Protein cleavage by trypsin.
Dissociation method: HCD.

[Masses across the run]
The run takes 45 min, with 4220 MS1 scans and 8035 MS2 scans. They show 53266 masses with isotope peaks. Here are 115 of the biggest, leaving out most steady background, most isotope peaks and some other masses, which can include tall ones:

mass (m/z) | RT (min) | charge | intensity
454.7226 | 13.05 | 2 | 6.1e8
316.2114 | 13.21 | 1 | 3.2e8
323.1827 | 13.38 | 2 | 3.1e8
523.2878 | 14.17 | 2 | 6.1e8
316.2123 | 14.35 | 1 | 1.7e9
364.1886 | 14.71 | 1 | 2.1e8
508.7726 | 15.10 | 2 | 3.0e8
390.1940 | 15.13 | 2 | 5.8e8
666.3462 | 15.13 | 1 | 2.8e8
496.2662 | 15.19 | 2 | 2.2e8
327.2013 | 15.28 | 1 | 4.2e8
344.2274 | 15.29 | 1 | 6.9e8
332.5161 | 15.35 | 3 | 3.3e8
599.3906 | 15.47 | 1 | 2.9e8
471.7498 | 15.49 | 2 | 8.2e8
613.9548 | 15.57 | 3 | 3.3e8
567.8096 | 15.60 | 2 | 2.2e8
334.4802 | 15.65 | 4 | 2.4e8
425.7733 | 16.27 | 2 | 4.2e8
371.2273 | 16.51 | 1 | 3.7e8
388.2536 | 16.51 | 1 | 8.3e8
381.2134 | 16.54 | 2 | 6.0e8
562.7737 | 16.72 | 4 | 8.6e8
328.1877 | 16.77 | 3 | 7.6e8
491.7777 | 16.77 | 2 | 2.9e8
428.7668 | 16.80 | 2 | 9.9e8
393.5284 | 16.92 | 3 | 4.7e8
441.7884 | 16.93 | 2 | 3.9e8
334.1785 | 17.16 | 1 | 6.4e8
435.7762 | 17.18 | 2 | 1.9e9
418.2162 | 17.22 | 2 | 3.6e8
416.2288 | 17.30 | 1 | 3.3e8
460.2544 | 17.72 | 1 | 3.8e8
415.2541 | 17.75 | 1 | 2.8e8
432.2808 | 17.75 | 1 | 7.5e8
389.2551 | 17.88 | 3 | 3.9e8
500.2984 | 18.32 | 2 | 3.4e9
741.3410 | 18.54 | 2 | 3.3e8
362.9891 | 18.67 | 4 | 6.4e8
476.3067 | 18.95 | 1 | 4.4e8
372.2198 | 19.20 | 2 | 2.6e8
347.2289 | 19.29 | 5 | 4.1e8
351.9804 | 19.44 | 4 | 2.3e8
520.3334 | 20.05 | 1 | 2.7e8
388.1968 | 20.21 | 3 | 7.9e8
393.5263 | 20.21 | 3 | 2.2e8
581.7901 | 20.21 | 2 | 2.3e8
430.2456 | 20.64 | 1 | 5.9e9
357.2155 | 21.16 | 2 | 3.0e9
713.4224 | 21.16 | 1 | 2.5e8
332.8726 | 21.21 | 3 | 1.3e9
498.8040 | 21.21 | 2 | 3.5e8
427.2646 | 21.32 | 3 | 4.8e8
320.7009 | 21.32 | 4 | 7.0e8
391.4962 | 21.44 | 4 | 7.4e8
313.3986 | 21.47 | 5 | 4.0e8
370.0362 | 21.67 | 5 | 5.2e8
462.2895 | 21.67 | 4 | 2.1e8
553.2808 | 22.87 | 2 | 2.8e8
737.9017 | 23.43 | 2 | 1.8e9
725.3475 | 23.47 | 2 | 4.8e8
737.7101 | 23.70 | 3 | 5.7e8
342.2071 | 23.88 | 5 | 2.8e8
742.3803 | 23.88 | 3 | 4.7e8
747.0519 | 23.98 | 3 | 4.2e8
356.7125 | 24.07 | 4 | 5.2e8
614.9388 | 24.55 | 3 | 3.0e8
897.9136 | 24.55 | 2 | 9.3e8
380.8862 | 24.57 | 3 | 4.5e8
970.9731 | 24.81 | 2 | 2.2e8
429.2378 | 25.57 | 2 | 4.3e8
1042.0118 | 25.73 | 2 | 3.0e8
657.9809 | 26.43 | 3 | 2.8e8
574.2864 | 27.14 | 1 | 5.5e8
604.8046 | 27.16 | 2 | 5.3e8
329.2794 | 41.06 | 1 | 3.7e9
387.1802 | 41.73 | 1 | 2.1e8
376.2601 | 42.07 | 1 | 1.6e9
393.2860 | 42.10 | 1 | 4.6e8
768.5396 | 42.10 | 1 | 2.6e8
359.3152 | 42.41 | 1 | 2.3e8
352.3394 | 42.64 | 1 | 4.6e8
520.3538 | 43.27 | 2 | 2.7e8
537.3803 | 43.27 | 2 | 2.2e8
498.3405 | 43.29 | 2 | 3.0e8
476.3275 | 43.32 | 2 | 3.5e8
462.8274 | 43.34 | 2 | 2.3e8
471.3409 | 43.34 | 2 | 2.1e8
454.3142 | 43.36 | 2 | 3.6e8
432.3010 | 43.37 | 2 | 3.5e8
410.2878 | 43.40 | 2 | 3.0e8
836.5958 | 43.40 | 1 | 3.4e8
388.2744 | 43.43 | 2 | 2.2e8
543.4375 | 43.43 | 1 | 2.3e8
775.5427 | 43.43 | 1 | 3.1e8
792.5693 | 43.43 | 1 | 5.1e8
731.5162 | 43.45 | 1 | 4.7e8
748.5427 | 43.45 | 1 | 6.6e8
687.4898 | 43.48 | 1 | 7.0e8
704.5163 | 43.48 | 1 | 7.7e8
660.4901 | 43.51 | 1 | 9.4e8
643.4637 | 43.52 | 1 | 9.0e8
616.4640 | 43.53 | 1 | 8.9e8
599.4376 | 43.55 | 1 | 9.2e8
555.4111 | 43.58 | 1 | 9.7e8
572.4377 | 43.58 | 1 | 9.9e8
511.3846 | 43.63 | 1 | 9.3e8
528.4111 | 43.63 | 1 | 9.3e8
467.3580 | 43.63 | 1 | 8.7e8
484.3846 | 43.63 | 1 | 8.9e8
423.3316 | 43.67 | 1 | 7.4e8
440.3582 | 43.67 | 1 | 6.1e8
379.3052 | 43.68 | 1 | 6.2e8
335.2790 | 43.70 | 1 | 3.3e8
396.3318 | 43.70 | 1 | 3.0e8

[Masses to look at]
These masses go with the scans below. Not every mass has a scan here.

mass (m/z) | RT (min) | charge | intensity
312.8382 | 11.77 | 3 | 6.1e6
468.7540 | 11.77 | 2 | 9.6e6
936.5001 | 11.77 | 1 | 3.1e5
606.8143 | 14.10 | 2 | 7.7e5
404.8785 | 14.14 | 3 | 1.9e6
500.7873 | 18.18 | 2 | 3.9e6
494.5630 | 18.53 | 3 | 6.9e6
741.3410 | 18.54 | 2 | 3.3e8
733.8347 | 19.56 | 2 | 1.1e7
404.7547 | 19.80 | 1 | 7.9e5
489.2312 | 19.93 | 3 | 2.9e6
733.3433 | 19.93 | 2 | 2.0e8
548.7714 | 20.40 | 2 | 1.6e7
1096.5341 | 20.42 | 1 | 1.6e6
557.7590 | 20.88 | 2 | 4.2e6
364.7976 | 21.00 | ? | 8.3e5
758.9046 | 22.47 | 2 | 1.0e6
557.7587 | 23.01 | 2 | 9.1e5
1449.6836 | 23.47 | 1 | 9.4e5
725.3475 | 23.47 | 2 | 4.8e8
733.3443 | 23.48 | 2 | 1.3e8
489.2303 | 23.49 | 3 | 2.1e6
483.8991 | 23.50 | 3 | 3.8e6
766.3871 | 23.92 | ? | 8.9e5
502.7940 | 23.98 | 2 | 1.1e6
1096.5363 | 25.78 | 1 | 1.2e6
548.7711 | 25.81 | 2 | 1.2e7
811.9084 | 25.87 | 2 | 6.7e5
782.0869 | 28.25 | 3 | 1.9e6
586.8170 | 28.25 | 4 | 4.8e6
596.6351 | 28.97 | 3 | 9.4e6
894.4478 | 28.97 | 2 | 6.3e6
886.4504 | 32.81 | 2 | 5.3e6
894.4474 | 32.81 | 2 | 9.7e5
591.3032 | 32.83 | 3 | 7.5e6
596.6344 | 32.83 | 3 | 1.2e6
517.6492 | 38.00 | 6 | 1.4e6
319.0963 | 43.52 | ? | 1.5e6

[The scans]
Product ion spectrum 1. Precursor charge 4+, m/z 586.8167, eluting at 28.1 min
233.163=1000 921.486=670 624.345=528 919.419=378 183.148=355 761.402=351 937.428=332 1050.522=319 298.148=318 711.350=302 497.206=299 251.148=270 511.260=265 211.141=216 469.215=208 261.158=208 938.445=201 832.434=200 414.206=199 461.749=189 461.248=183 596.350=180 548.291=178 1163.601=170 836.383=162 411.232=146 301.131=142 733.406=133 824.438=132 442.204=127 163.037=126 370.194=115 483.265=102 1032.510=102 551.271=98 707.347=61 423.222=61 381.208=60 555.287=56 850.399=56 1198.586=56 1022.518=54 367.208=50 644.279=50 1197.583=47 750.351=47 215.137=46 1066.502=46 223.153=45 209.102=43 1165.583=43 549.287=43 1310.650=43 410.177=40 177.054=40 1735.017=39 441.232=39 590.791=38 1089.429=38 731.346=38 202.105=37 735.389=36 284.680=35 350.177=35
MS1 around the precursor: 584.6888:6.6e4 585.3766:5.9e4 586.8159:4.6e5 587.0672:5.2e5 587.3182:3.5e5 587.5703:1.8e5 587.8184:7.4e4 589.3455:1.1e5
Peak annotations: y3 298.148; y4 411.232; y5 548.291; y6 711.350; y7 824.438; y8 921.486; y8++ 461.248; b2 261.158; b11 1197.583; b12 1310.650; a2 233.163; internal-TGNH 410.177; internal-PIET 441.232; internal-PLYH 511.260; internal-YHLH 551.271; internal-PLYHL 624.345; internal-PLYHLH 761.402; y8++ iso1 461.749; b11 iso1 1198.586
Proposed sequence: LFSTGNHPIETLLPLYHLHAA
How sure: 90%

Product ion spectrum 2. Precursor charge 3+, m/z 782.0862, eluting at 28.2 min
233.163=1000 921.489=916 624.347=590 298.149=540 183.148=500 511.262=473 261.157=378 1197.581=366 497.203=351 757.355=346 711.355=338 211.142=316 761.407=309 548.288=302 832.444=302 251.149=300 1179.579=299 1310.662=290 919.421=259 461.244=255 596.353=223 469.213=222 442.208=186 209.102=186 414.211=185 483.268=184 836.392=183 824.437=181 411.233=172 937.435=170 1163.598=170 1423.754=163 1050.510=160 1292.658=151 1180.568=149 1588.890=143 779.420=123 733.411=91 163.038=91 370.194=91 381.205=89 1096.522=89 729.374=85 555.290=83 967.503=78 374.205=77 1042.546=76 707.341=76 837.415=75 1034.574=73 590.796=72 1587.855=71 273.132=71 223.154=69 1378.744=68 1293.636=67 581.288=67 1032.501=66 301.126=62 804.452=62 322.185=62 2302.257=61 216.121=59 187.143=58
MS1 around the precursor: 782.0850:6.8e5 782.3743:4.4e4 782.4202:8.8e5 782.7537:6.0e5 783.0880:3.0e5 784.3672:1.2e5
Same neutral mass as scan 1, in a different charge state and at about the same time. Recurring here: scan 1's b12, y3, y4, y5, y6, y7, y8 and y8++.
Peak annotations: y3 298.149; y4 411.233; y5 548.288; y6 711.355; y7 824.437; y8 921.489; y8++ 461.244; y9 1034.574; y14 1587.855; y19++ 1042.546; b2 261.157; b7 757.355; b9 967.503; b10 1096.522; b11 1197.581; b12 1310.662; b13 1423.754; b8-H2O 836.392; b11-H2O 1179.579; b11-NH3 1180.568; b12-H2O 1292.658; b12-NH3 1293.636; a2 233.163; internal-PI-CO 183.148; internal-HA 209.102; internal-PI 211.142; internal-HL-CO 223.154; internal-HL 251.149; internal-YH-CO 273.132; internal-YH 301.126; internal-LHA 322.185; internal-PLY 374.205; internal-LYH 414.211; internal-PLYH 511.262; internal-PLYHL 624.347; internal-PLYHLH 761.407
Proposed sequence: LFSTGNHPIETLLPLYHLHAA
How sure: 99%

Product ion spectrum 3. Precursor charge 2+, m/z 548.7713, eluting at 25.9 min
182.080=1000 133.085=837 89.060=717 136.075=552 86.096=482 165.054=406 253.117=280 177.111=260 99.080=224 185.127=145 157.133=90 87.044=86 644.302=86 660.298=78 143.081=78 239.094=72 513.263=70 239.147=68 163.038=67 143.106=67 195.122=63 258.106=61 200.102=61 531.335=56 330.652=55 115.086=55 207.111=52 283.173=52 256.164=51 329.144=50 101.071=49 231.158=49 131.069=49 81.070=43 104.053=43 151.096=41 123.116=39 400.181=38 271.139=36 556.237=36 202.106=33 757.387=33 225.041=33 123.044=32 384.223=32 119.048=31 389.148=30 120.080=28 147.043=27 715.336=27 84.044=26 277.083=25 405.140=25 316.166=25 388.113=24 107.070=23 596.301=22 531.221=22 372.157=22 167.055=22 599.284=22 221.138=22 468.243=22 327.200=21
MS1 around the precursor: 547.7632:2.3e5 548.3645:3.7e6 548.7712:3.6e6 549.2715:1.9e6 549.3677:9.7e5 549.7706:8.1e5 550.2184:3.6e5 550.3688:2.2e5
Peak annotations: y1 182.080; y2 253.117; b2 185.127; b3 256.164; b4 384.223; b5 513.263; b6 660.298; b6-CH4SO 596.301; a2 157.133; internal-AAQ 271.139; internal-AQE 329.144; internal-AAQE 400.181; internal-QEM[+15.9949] 405.140; Imm-E-H2O 84.044; Imm-L/I 86.096; Imm-Q 101.071; Imm-M 104.053; Imm-Y 136.075
Proposed sequence: LAAQEM[+15.9949]LAAY
How sure: 99%

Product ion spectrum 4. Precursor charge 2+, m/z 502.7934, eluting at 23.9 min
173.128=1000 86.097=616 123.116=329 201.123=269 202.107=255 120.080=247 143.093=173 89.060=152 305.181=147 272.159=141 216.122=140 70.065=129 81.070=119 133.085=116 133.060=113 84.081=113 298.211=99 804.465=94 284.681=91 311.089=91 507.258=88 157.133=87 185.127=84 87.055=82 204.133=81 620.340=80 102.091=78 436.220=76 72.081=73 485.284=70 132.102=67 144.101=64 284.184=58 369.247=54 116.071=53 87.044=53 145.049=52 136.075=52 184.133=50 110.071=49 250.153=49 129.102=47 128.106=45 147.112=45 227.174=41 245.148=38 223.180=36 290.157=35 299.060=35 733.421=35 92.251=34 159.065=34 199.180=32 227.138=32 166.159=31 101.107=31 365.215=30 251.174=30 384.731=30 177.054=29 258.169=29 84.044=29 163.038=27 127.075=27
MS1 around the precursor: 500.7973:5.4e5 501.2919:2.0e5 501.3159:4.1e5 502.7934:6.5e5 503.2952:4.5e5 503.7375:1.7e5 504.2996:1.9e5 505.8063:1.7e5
Peak annotations: y1 147.112; y2 204.133; y3 305.181; y4 436.220; y5 507.258; y6 620.340; y7 733.421; y8 804.465; b2 201.123; b3 272.159; y1-H2O 129.102; a2 173.128; internal-IA-CO 157.133; internal-IA 185.127; internal-LL-CO 199.180; internal-LL 227.174; internal-IAL 298.211; internal-ALLA 369.247; Imm-K-NH3 84.081; Imm-L/I 86.097; Imm-K 101.107
Proposed sequence: SIALLAMTGK
How sure: 99%

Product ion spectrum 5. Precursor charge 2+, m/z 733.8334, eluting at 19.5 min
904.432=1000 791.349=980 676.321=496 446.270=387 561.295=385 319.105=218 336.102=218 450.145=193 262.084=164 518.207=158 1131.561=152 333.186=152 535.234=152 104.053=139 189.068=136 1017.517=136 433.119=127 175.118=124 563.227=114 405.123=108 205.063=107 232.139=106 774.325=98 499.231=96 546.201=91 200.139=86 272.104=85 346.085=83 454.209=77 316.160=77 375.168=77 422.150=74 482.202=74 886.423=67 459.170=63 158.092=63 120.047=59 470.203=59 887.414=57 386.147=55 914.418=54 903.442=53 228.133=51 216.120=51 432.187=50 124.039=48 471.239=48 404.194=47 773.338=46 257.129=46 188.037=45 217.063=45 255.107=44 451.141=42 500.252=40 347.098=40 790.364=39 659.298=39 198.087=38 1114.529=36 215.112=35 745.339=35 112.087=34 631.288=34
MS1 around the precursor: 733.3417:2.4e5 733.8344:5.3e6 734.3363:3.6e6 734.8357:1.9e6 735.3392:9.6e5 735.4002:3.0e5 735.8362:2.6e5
Peak annotations: y1 175.118; y2 232.139; y3 333.186; y4 446.270; y5 561.295; y8 904.432; y9 1017.517; y10 1131.561; b2 189.068; b3 336.102; b4 450.145; b5 563.227; y1-NH3 158.092; y2-NH3 215.112; y3-NH3 316.160; y8-H2O 886.423; y9-H2O++ 500.252; y10-NH3 1114.529; y11-NH3++ 631.288; b3-CH4SO 272.104; b4-CH4SO 386.147; b4-NH3 433.119; b5-CH4SO 499.231; b5-NH3 546.201; a4 422.150; a5 535.234; internal-NI-CO 200.139; internal-GM[+15.9949] 205.063; internal-NI 228.133; internal-M[+15.9949]N 262.084; internal-GM[+15.9949]N 319.105; internal-N[+0.9840]DD 346.085; internal-M[+15.9949]NI 375.168; internal-GM[+15.9949]NI 432.187; internal-IN[+0.9840]DD 459.170; Imm-M 104.053; Imm-R-NH3 112.087
Proposed sequence: MGM[+15.9949]NIIN[+0.9840]DDITGR
How sure: 65%
Close rivals: M[+15.9949]GMNIIN[+0.9840]DDITGR - 35%
Same sequence; the site is what is uncertain.

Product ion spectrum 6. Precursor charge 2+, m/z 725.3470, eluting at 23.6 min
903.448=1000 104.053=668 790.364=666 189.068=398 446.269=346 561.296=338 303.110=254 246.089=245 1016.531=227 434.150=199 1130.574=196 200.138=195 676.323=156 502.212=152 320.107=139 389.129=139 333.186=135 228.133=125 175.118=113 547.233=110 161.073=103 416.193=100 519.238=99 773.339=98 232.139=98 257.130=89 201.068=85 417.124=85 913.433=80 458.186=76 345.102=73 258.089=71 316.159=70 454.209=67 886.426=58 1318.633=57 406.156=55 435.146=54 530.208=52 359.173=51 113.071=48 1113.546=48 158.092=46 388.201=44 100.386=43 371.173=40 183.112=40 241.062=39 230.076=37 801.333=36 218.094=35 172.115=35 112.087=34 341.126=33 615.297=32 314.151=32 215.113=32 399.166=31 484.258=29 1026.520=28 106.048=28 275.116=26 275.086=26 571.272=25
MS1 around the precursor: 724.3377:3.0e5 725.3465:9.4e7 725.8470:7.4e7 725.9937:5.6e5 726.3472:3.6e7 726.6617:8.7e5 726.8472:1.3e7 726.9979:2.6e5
Peak annotations: y1 175.118; y2 232.139; y3 333.186; y4 446.269; y5 561.296; y6 676.323; y7 790.364; y8 903.448; y9 1016.531; y10 1130.574; y12 1318.633; b2 189.068; b3 320.107; b4 434.150; b5 547.233; y1-NH3 158.092; y2-NH3 215.113; y3-NH3 316.159; y7-NH3 773.339; y8-NH3 886.426; y10-NH3 1113.546; b4-NH3 417.124; b5-NH3 530.208; a2 161.073; a4 406.156; a5 519.238; internal-NI-CO 200.138; internal-MN-CO 218.094; internal-NI 228.133; internal-ND 230.076; internal-MN 246.089; internal-GMN 303.110; internal-NDD 345.102; internal-MNI 359.173; internal-GMNI 416.193; internal-INDD 458.186; Imm-M 104.053; Imm-R-NH3 112.087
Proposed sequence: MGMNIINDDITGR
How sure: 99%

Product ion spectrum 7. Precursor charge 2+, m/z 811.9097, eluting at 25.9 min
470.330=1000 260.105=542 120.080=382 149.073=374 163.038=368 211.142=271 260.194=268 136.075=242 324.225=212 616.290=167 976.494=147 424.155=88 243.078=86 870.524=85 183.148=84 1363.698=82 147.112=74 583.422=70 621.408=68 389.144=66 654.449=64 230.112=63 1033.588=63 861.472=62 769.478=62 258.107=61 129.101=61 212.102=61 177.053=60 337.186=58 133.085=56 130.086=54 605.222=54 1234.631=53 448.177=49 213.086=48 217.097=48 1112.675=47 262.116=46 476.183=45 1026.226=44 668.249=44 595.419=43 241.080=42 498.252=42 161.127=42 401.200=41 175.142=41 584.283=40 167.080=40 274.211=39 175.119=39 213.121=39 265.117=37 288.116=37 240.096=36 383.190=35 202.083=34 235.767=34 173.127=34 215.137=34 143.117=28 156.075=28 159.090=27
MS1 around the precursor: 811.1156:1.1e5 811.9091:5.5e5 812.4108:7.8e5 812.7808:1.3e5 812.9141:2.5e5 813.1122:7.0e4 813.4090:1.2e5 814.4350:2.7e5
Peak annotations: y1 147.112; y2 260.194; y4 470.330; y5 583.422; y6 654.449; y7 769.478; y8 870.524; y9 1033.588; y12 1363.698; b2 260.105; b3 389.144; b4 476.183; y1-H2O 129.101; y1-NH3 130.086; b2-NH3 243.078; internal-LP-CO 183.148; internal-LP 211.142; internal-QE-CO 230.112; internal-QE-H2O 240.096; internal-QE 258.107; internal-YT 265.117; internal-TDA 288.116; internal-LPL 324.225; internal-TDAL 401.200; Imm-Y 136.075
Proposed sequence: MQESNYTDALPLLK
How sure: 99%

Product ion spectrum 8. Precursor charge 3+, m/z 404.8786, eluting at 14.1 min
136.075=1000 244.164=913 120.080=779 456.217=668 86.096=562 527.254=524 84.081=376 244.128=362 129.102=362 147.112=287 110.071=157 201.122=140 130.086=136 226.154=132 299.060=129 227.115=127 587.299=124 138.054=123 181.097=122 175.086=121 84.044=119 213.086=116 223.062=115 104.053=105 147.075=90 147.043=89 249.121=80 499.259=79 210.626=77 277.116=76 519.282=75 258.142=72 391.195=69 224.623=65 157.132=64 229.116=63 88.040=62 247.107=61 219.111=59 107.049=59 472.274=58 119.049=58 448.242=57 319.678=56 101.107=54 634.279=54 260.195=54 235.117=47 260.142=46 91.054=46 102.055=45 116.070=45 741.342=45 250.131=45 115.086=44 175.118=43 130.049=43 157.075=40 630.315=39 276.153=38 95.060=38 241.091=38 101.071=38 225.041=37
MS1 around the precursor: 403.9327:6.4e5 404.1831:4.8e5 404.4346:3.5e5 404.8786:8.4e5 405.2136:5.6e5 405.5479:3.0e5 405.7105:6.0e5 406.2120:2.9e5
Peak annotations: y1 147.112; y2 244.164; y4 472.274; y5 587.299; b4 456.217; b5 527.254; b7 741.342; y1-H2O 129.102; y1-NH3 130.086; y2-H2O 226.154; b2-NH3 227.115; a5 499.259; Imm-K-NH3 84.081; Imm-L/I 86.096; Imm-D 88.040; Imm-K 101.107
Proposed sequence: SRPDAVDLDPK
How sure: 99%

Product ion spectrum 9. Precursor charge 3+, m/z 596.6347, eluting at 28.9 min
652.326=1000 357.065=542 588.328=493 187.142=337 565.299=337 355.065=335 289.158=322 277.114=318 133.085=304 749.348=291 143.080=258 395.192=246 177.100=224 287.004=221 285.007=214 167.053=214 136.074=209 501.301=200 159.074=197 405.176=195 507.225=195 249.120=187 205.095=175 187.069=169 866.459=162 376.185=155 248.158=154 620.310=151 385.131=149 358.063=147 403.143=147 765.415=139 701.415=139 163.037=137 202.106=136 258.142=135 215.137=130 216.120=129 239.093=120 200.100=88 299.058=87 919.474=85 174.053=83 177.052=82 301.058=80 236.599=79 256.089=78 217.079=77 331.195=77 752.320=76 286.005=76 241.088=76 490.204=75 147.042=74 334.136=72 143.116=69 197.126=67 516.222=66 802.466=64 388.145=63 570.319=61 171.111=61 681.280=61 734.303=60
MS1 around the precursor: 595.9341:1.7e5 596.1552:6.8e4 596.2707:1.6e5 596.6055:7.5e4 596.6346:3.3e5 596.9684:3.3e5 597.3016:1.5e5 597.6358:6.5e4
Peak annotations: y2 248.158; y3 395.192; y5 565.299; y6 652.326; y7 765.415; y8 866.459; b2 143.080; b3 200.100; b7 752.320; y3-CH4SO 331.195; y5-CH4SO 501.301; y6-CH4SO 588.328; y7-CH4SO 701.415; y9-H2O 919.474; b7-H2O 734.303; internal-ISG 258.142; internal-GFE 334.136; internal-FEV 376.185; internal-AGFE 405.176
Proposed sequence: AAGFEFEVATISGLM[+15.9949]TK
How sure: 99%

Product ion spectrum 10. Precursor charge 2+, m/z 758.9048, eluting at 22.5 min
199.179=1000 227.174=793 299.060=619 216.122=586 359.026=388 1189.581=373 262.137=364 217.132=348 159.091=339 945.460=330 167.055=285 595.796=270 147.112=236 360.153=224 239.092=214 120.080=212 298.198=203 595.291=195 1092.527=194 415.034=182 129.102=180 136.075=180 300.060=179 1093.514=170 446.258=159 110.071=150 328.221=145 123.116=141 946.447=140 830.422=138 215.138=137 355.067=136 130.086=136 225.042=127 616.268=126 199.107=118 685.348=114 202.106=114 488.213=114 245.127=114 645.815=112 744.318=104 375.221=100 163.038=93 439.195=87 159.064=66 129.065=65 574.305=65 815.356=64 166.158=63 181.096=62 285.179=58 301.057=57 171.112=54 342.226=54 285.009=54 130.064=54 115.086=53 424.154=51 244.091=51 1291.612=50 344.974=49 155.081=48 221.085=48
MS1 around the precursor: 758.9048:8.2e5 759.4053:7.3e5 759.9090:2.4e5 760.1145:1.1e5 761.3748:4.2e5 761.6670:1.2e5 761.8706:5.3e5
Peak annotations: y1 147.112; y2 262.137; y3 375.221; y4 446.258; y7 830.422; y8 945.460; y9 1092.527; y10 1189.581; y10++ 595.291; y11++ 645.815; b2 227.174; b3 328.221; y1-H2O 129.102; y1-NH3 130.086; y6-NH3 685.348; a2 199.179; internal-PFD 360.153; internal-PFDQ 488.213; internal-PFDQQ 616.268; Imm-F 120.080; y10++ iso1 595.796
Proposed sequence: LLTPFDQQQALDK
How sure: 99%

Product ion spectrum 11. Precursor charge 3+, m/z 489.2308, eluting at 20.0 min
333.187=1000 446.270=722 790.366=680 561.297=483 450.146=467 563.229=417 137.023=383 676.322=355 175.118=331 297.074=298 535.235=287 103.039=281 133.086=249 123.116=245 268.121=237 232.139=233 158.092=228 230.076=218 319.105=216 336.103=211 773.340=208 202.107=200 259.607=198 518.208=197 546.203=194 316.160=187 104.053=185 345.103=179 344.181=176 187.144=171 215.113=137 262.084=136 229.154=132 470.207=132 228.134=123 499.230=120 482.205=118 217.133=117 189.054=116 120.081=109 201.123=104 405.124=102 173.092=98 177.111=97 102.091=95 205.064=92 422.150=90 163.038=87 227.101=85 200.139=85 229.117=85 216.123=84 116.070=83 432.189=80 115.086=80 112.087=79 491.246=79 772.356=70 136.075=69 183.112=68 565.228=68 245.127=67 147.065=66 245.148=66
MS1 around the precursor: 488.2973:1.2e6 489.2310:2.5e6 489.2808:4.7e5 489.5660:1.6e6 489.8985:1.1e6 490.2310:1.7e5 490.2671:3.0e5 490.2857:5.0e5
Relative to scan 6, the neutral mass is about 15.99 Da heavier. Shared peaks include that scan's y1, y2, y3, y4 and y5. Moved by the same mass: scan 6's b2 to 205.064, b3 to 336.103, b4 to 450.146, b5 to 563.229.
Peak annotations: y1 175.118; y2 232.139; y3 333.187; y4 446.270; y5 561.297; b2 205.064; b3 336.103; b4 450.146; b5 563.229; y1-NH3 158.092; y2-NH3 215.113; y3-NH3 316.160; b5-CH4SO 499.230; b5-NH3 546.203; a4 422.150; a5 535.235; internal-NI-CO 200.139; internal-DI-CO 201.123; internal-NI 228.134; internal-DI 229.117; internal-ND 230.076; internal-NDD 345.103; Imm-M 104.053; Imm-R-NH3 112.087
Proposed sequence: M[+15.9949]GMNIINDDITGR
How sure: 95%

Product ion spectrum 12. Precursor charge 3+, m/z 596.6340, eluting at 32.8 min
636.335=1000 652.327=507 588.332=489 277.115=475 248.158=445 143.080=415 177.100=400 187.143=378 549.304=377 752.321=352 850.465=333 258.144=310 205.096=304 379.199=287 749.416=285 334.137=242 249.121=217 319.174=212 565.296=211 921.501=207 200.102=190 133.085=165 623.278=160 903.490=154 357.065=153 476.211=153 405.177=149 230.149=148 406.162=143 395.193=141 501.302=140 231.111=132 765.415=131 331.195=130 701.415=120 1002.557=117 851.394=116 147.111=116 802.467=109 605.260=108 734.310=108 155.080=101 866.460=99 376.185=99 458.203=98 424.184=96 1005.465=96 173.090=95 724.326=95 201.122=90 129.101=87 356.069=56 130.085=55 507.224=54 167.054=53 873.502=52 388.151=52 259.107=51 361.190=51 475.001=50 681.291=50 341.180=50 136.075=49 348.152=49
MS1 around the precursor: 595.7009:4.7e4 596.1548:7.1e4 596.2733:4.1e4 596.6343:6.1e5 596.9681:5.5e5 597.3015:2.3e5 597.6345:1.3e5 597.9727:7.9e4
Same precursor as scan 9, but 4 min later. The peaks in common include scan 9's b3, b7, y2, y3, y5, y6, y7 and y8.
Peak annotations: y1 147.111; y2 248.158; y3 395.193; y5 565.296; y6 652.327; y7 765.415; y8 866.460; b2 143.080; b3 200.102; b5 476.211; b6 623.278; b7 752.321; b8 851.394; y1-H2O 129.101; y1-NH3 130.085; y2-H2O 230.149; y3-CH4SO 331.195; y5-CH4SO 501.302; y6-CH4SO 588.332; y7-CH4SO 701.415; y8-CH4SO 802.467; y9-CH4SO 873.502; b5-H2O 458.203; b6-H2O 605.260; b7-H2O 734.310; b10-H2O 1005.465; a7 724.326; internal-ISG 258.144; internal-GFE 334.137; internal-FEV 376.185; internal-AGFE 405.177; internal-FEF 424.184
Proposed sequence: AAGFEFEVATISGLM[+15.9949]TK
How sure: 99%

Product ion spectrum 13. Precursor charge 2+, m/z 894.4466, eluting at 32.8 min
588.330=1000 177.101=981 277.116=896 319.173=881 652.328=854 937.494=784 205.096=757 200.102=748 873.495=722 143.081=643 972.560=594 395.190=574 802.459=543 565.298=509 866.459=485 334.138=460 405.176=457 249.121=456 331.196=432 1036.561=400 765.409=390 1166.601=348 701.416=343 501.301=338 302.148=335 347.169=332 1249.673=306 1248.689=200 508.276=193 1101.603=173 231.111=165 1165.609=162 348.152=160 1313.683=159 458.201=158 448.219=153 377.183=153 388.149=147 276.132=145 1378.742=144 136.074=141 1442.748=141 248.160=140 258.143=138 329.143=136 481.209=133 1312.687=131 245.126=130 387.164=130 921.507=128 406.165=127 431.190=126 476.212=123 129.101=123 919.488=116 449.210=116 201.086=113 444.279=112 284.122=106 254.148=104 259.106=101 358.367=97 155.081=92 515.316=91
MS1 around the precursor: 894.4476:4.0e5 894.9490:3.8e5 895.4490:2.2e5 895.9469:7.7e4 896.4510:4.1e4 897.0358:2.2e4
The same neutral mass as scan 12, in a different charge state and at about the same time. Recurring here: scan 12's b3, b5, y2, y3, y5, y6, y7 and y8.
Peak annotations: y2 248.160; y3 395.190; y4 508.276; y5 565.298; y6 652.328; y7 765.409; y8 866.459; y9 937.494; y10 1036.561; y11 1165.609; y12 1312.687; b2 143.081; b3 200.102; b4 347.169; b5 476.212; y1-H2O 129.101; y3-CH4SO 331.196; y3-H2O 377.183; y4-CH4SO 444.279; y5-CH4SO 501.301; y6-CH4SO 588.330; y7-CH4SO 701.416; y8-CH4SO 802.459; y9-CH4SO 873.495; y9-H2O 919.488; y10-CH4SO 972.560; y11-CH4SO 1101.603; b5-H2O 458.201; a4 319.173; a5 448.219; internal-ISG 258.143; internal-AGF 276.132; internal-GFE 334.138; internal-AGFE 405.176; y12 iso1 1313.683
Proposed sequence: AAGFEFEVATISGLM[+15.9949]TK
How sure: 99%

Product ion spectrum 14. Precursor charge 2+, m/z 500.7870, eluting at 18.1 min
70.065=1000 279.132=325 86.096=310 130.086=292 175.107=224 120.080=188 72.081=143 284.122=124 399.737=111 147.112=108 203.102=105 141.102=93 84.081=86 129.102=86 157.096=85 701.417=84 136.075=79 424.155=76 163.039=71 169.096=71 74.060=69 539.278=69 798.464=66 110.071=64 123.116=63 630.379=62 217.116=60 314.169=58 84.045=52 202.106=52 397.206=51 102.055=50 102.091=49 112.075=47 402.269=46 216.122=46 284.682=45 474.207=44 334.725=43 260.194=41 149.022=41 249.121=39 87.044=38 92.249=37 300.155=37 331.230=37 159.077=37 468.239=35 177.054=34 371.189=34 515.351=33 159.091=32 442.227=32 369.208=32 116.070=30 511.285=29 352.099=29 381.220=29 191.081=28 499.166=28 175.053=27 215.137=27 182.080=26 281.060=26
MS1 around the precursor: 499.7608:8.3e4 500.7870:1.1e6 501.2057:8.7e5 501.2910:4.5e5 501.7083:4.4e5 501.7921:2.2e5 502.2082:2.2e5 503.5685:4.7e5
Peak annotations: y1 147.112; y2 260.194; y3 331.230; y4 402.269; y5 515.351; y6 630.379; y7 701.417; y8 798.464; y8++ 399.737; b2 203.102; b3 300.155; b4 371.189; y1-H2O 129.102; y1-NH3 130.086; a1 74.060; a2 175.107; internal-PA-CO 141.102; internal-PA 169.096; internal-PAD 284.122; internal-PADI 397.206; internal-PADIA 468.239; internal-PADIAA 539.278; Imm-P 70.065; Imm-K-NH3 84.081; Imm-L/I 86.096
Proposed sequence: TTPADIAALK
How sure: 99%

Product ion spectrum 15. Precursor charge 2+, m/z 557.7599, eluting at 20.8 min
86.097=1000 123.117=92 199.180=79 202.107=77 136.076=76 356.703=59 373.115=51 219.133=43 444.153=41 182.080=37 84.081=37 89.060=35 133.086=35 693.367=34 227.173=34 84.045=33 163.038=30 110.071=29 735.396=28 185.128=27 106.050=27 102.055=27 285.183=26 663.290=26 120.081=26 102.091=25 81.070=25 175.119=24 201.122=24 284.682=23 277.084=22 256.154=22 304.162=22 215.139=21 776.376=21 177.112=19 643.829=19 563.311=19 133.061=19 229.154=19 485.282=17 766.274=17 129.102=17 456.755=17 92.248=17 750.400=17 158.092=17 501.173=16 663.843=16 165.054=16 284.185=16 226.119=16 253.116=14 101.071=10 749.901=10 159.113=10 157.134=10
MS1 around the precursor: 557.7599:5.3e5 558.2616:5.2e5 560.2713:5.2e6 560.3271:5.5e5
Peak annotations: no assignments
Proposed sequence: not identified

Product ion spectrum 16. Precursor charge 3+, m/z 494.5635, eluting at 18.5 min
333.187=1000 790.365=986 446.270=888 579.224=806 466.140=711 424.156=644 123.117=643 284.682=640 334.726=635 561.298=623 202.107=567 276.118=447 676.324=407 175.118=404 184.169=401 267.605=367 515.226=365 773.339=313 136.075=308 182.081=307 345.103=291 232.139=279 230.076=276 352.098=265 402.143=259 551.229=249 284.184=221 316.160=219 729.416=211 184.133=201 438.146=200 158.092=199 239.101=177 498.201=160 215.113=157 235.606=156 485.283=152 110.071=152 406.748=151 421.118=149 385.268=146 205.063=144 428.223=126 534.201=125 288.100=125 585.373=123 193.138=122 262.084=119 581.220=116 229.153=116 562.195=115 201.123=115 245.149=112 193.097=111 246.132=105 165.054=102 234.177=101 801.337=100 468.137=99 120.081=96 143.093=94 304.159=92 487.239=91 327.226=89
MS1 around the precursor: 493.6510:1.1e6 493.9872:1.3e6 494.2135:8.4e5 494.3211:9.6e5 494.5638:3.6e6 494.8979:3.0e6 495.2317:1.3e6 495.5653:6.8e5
Relative to scan 11, this peptide measures about 16.00 Da heavier. Shared peaks include that scan's b2, y1, y2, y3, y4 and y5. Moved by the same mass: scan 11's b3 to 352.098, b4 to 466.140, b5 to 579.224.
Peak annotations: y1 175.118; y2 232.139; y3 333.187; y4 446.270; y5 561.298; y6 676.324; y7 790.365; b2 205.063; b3 352.098; b4 466.140; b5 579.224; y1-NH3 158.092; y2-NH3 215.113; y3-NH3 316.160; y7-NH3 773.339; b3-CH4SO 288.100; b4-CH4SO 402.143; b5-CH4SO 515.226; b5-NH3 562.195; a4 438.146; a5 551.229; internal-ND 230.076; internal-M[+15.9949]N 262.084; internal-NDD 345.103
Proposed sequence: M[+15.9949]GM[+15.9949]NIINDDITGR
How sure: 99%

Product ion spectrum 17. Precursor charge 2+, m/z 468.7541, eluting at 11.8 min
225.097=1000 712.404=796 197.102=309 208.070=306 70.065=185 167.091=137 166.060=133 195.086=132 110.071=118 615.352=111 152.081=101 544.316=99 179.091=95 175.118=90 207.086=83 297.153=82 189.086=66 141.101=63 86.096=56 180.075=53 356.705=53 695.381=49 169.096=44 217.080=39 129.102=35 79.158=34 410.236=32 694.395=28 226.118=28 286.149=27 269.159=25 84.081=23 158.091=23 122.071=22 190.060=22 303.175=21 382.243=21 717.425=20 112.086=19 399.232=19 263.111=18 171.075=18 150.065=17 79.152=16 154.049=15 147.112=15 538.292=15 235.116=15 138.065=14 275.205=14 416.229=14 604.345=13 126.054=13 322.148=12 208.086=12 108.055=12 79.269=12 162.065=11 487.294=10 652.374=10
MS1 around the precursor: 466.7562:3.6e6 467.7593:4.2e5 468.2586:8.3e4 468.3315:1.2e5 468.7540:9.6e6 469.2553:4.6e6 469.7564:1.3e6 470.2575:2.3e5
Peak annotations: y1 175.118; y3 303.175; y5 487.294; y6 544.316; y7 615.352; y8 712.404; y8++ 356.705; b2 225.097; b3 322.148; y1-NH3 158.091; y3-NH3 286.149; y4-NH3 399.232; y8-NH3 695.381; b2-H2O 207.086; a2 197.102; internal-PA-CO 141.101; internal-PA 169.096; internal-PAG 226.118; internal-HP 235.116; internal-PAGA 297.153; internal-PAGAL 410.236; Imm-P 70.065; Imm-L/I 86.096; Imm-H 110.071; Imm-R-NH3 112.086
Proposed sequence: SHPAGALGAR
How sure: 99%

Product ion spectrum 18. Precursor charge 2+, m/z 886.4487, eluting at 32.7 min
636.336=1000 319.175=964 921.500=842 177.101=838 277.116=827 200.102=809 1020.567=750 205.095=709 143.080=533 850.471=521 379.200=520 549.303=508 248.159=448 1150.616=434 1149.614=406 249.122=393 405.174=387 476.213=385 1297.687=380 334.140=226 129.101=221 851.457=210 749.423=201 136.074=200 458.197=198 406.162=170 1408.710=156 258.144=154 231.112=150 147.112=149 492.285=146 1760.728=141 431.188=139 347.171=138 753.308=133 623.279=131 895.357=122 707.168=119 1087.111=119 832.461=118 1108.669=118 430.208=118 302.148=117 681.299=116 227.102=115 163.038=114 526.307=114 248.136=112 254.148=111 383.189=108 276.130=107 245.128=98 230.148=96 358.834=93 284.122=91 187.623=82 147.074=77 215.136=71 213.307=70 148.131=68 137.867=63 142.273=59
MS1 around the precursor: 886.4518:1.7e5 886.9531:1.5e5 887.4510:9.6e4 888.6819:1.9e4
Compared with scan 13, this peptide measures about 16.00 Da lighter. The peaks in common include that scan's b2, b3, b4, b5 and y2. Moved by the same mass: scan 13's y3 to 379.200, y4 to 492.285, y5 to 549.303, y6 to 636.336, y7 to 749.423.
Peak annotations: y1 147.112; y2 248.159; y3 379.200; y4 492.285; y5 549.303; y6 636.336; y7 749.423; y8 850.471; y9 921.500; y10 1020.567; y11 1149.614; b2 143.080; b3 200.102; b4 347.171; b5 476.213; b6 623.279; y1-H2O 129.101; y2-H2O 230.148; y8-H2O 832.461; y13-NH3 1408.710; b5-H2O 458.197; a4 319.175; internal-GF-CO 177.101; internal-GF 205.095; internal-TI 215.136; internal-FE-CO 249.122; internal-ISG 258.144; internal-FE 277.116; internal-GFE 334.140; internal-AGFE 405.174; internal-EFE 406.162; y11 iso1 1150.616
Proposed sequence: AAGFEFEVATISGLMTK
How sure: 99%

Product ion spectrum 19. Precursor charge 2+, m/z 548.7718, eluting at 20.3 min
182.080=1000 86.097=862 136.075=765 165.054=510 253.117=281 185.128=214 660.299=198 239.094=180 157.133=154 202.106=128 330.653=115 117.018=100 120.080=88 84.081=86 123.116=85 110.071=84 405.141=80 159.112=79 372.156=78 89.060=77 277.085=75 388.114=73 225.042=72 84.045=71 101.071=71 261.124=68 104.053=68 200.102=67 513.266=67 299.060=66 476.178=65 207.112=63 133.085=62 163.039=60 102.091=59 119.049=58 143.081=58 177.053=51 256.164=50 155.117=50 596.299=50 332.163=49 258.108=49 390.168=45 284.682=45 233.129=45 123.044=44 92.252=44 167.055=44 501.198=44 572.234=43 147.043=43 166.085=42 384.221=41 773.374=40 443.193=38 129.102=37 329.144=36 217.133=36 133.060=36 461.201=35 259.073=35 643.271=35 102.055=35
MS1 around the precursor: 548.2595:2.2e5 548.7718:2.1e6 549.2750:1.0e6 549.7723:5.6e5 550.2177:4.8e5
Same precursor as scan 3, but 6 min earlier. Recurring here: scan 3's b2, b3, b4, b5, b6, y1 and y2.
Peak annotations: y1 182.080; y2 253.117; b2 185.128; b3 256.164; b4 384.221; b5 513.266; b6 660.299; b7 773.374; b6-CH4SO 596.299; b6-NH3 643.271; a2 157.133; internal-AA 143.081; internal-AQ 200.102; internal-M[+15.9949]L-CO 233.129; internal-QE 258.108; internal-EM[+15.9949]-H2O 259.073; internal-M[+15.9949]L 261.124; internal-EM[+15.9949] 277.085; internal-AQE 329.144; internal-M[+15.9949]LA 332.163; internal-EM[+15.9949]L-H2O 372.156; internal-EM[+15.9949]L 390.168; internal-QEM[+15.9949] 405.141; internal-EM[+15.9949]LA 461.201; internal-AQEM[+15.9949] 476.178; Imm-E-H2O 84.045; Imm-L/I 86.097; Imm-Q 101.071; Imm-E 102.055; Imm-M 104.053; Imm-Y 136.075
Proposed sequence: LAAQEM[+15.9949]LAAY
How sure: 99%

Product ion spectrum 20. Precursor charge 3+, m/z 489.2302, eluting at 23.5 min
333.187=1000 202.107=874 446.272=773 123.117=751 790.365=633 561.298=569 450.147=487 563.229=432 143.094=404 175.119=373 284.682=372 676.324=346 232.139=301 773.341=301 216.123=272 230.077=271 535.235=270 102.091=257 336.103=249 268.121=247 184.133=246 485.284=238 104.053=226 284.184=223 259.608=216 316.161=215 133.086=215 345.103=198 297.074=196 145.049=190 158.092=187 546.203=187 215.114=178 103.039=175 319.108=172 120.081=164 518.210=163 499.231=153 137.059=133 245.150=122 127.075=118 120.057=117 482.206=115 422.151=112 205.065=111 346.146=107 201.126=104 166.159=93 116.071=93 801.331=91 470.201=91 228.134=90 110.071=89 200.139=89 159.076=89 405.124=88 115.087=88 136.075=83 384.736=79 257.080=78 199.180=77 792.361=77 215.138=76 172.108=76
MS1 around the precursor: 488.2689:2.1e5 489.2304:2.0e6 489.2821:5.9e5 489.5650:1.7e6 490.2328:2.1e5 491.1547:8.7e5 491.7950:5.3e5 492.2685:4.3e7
The same precursor as scan 11, but 4 min later. Shared peaks include scan 11's b3, b4, b5, y1, y2, y3, y4 and y5.
Peak annotations: y1 175.119; y2 232.139; y3 333.187; y4 446.272; y5 561.298; b2 205.065; b3 336.103; b4 450.147; b5 563.229; b6 676.324; b7 790.365; y1-NH3 158.092; y2-NH3 215.114; y3-NH3 316.161; b5-CH4SO 499.231; b5-NH3 546.203; b7-NH3 773.341; a4 422.151; a5 535.235; internal-TG 159.076; internal-NI-CO 200.139; internal-IT 215.138; internal-NI 228.134; internal-ND 230.077; internal-NDD 345.103; Imm-M 104.053
Proposed sequence: M[+15.9949]GMNIINDDITGR
How sure: 90%
Close rivals: MGM[+15.9949]NIINDDITGR - 5%
Same sequence; the site is what is uncertain.

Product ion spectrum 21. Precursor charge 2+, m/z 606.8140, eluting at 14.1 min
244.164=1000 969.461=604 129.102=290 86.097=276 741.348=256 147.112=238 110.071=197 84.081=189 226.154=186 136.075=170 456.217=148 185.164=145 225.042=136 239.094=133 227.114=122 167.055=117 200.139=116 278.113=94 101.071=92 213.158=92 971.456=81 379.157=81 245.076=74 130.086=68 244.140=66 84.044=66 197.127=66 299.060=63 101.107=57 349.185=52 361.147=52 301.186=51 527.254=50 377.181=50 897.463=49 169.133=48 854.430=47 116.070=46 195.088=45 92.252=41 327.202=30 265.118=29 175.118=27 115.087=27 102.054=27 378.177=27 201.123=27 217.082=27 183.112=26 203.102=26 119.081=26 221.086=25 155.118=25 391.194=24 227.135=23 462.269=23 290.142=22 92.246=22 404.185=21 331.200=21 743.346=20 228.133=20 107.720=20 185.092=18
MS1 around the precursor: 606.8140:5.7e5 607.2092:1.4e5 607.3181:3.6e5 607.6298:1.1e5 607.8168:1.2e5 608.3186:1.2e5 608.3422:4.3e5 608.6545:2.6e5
The same neutral mass as scan 8, at another charge and at about the same time. Shared peaks include that scan's b4, b5, b7, y1 and y2.
Peak annotations: y1 147.112; y2 244.164; b2 244.140; b4 456.217; b5 527.254; b7 741.348; b8 854.430; b9 969.461; y1-H2O 129.102; y1-NH3 130.086; y2-H2O 226.154; y2-NH3 227.135; b2-NH3 227.114; Imm-K-NH3 84.081; Imm-L/I 86.097; Imm-K 101.107
Proposed sequence: SRPDAVDLDPK
How sure: 99%

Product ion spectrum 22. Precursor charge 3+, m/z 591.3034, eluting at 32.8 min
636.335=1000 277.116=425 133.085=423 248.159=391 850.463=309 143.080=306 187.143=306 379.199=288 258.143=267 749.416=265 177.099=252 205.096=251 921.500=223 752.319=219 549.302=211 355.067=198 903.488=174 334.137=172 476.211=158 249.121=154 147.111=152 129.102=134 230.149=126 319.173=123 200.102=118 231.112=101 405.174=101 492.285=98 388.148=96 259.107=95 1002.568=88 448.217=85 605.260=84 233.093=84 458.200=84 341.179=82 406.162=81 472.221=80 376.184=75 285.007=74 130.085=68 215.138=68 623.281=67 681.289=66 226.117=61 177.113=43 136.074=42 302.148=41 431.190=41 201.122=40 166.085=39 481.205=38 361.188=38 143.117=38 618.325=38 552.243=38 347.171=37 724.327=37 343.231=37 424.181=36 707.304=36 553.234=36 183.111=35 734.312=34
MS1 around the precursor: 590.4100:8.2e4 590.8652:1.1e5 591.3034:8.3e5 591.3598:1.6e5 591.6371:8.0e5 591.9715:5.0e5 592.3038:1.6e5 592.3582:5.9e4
Same neutral mass as scan 18, in a different charge state and at about the same time. Recurring here: that scan's y2, y3, y4, y5, y6, y7, y8 and y9.
Peak annotations: y1 147.111; y2 248.159; y3 379.199; y4 492.285; y5 549.302; y6 636.335; y7 749.416; y8 850.463; y9 921.500; b2 143.080; b3 200.102; b4 347.171; b5 476.211; b6 623.281; b7 752.319; y1-H2O 129.102; y1-NH3 130.085; y2-H2O 230.149; y3-H2O 361.188; y6-H2O 618.325; y9-H2O 903.488; y10-H2O 1002.568; b5-H2O 458.200; b6-H2O 605.260; b7-H2O 734.312; a4 319.173; a5 448.217; a7 724.327; internal-GF-CO 177.099; internal-IS-H2O 183.111; internal-TI-CO 187.143; internal-IS 201.122; internal-GF 205.096; internal-TI 215.138; internal-MT 233.093; internal-FE-CO 249.121; internal-ISG 258.143; internal-FE-H2O 259.107; internal-FE 277.116; internal-GFE 334.137; internal-FEV 376.184; internal-EFE-H2O 388.148; internal-AGFE 405.174; internal-EFE 406.162; internal-FEF 424.181; internal-GFEF 481.205
Proposed sequence: AAGFEFEVATISGLMTK
How sure: 99%

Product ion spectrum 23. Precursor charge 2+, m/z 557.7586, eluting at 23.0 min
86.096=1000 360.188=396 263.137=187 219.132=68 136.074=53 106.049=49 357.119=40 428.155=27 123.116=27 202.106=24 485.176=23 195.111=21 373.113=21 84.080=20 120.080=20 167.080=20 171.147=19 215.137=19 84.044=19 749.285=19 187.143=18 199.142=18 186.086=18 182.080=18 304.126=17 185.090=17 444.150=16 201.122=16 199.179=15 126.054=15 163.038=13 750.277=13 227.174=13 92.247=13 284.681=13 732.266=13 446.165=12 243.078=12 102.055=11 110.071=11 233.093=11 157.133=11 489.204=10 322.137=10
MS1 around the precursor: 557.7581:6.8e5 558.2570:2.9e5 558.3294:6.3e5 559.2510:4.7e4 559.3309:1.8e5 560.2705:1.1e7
Peak annotations: no assignments
Proposed sequence: no reliable match

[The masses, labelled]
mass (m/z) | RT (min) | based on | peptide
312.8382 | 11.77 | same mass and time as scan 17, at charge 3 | SHPAGALGAR
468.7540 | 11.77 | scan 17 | SHPAGALGAR
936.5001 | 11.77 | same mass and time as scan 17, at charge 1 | SHPAGALGAR
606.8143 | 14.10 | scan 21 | SRPDAVDLDPK
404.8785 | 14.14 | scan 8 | SRPDAVDLDPK
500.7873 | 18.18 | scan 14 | TTPADIAALK
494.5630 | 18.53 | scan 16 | M[+15.9949]GM[+15.9949]NIINDDITGR
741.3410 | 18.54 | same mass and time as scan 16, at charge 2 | M[+15.9949]GM[+15.9949]NIINDDITGR
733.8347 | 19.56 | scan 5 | MGM[+15.9949]NIIN[+0.9840]DDITGR (site uncertain)
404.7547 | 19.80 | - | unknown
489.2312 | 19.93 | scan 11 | M[+15.9949]GMNIINDDITGR
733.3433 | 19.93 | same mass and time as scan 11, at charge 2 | M[+15.9949]GMNIINDDITGR
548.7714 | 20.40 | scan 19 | LAAQEM[+15.9949]LAAY
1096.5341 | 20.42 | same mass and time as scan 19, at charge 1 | LAAQEM[+15.9949]LAAY
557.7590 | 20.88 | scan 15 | unknown
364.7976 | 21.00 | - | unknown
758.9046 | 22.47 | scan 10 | LLTPFDQQQALDK
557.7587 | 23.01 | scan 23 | unknown
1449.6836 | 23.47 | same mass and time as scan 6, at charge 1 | MGMNIINDDITGR
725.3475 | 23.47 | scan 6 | MGMNIINDDITGR
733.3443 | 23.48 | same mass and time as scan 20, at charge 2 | M[+15.9949]GMNIINDDITGR (site uncertain)
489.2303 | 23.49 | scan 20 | M[+15.9949]GMNIINDDITGR (site uncertain)
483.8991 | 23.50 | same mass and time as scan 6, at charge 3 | MGMNIINDDITGR
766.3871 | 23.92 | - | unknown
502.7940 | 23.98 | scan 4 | SIALLAMTGK
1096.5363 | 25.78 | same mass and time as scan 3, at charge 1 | LAAQEM[+15.9949]LAAY
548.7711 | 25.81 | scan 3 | LAAQEM[+15.9949]LAAY
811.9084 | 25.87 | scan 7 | MQESNYTDALPLLK
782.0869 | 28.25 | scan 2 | LFSTGNHPIETLLPLYHLHAA
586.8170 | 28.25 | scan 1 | LFSTGNHPIETLLPLYHLHAA
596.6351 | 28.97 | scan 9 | AAGFEFEVATISGLM[+15.9949]TK
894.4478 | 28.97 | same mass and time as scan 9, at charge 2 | AAGFEFEVATISGLM[+15.9949]TK
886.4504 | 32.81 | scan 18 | AAGFEFEVATISGLMTK
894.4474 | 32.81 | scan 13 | AAGFEFEVATISGLM[+15.9949]TK
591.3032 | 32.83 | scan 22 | AAGFEFEVATISGLMTK
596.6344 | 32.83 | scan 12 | AAGFEFEVATISGLM[+15.9949]TK
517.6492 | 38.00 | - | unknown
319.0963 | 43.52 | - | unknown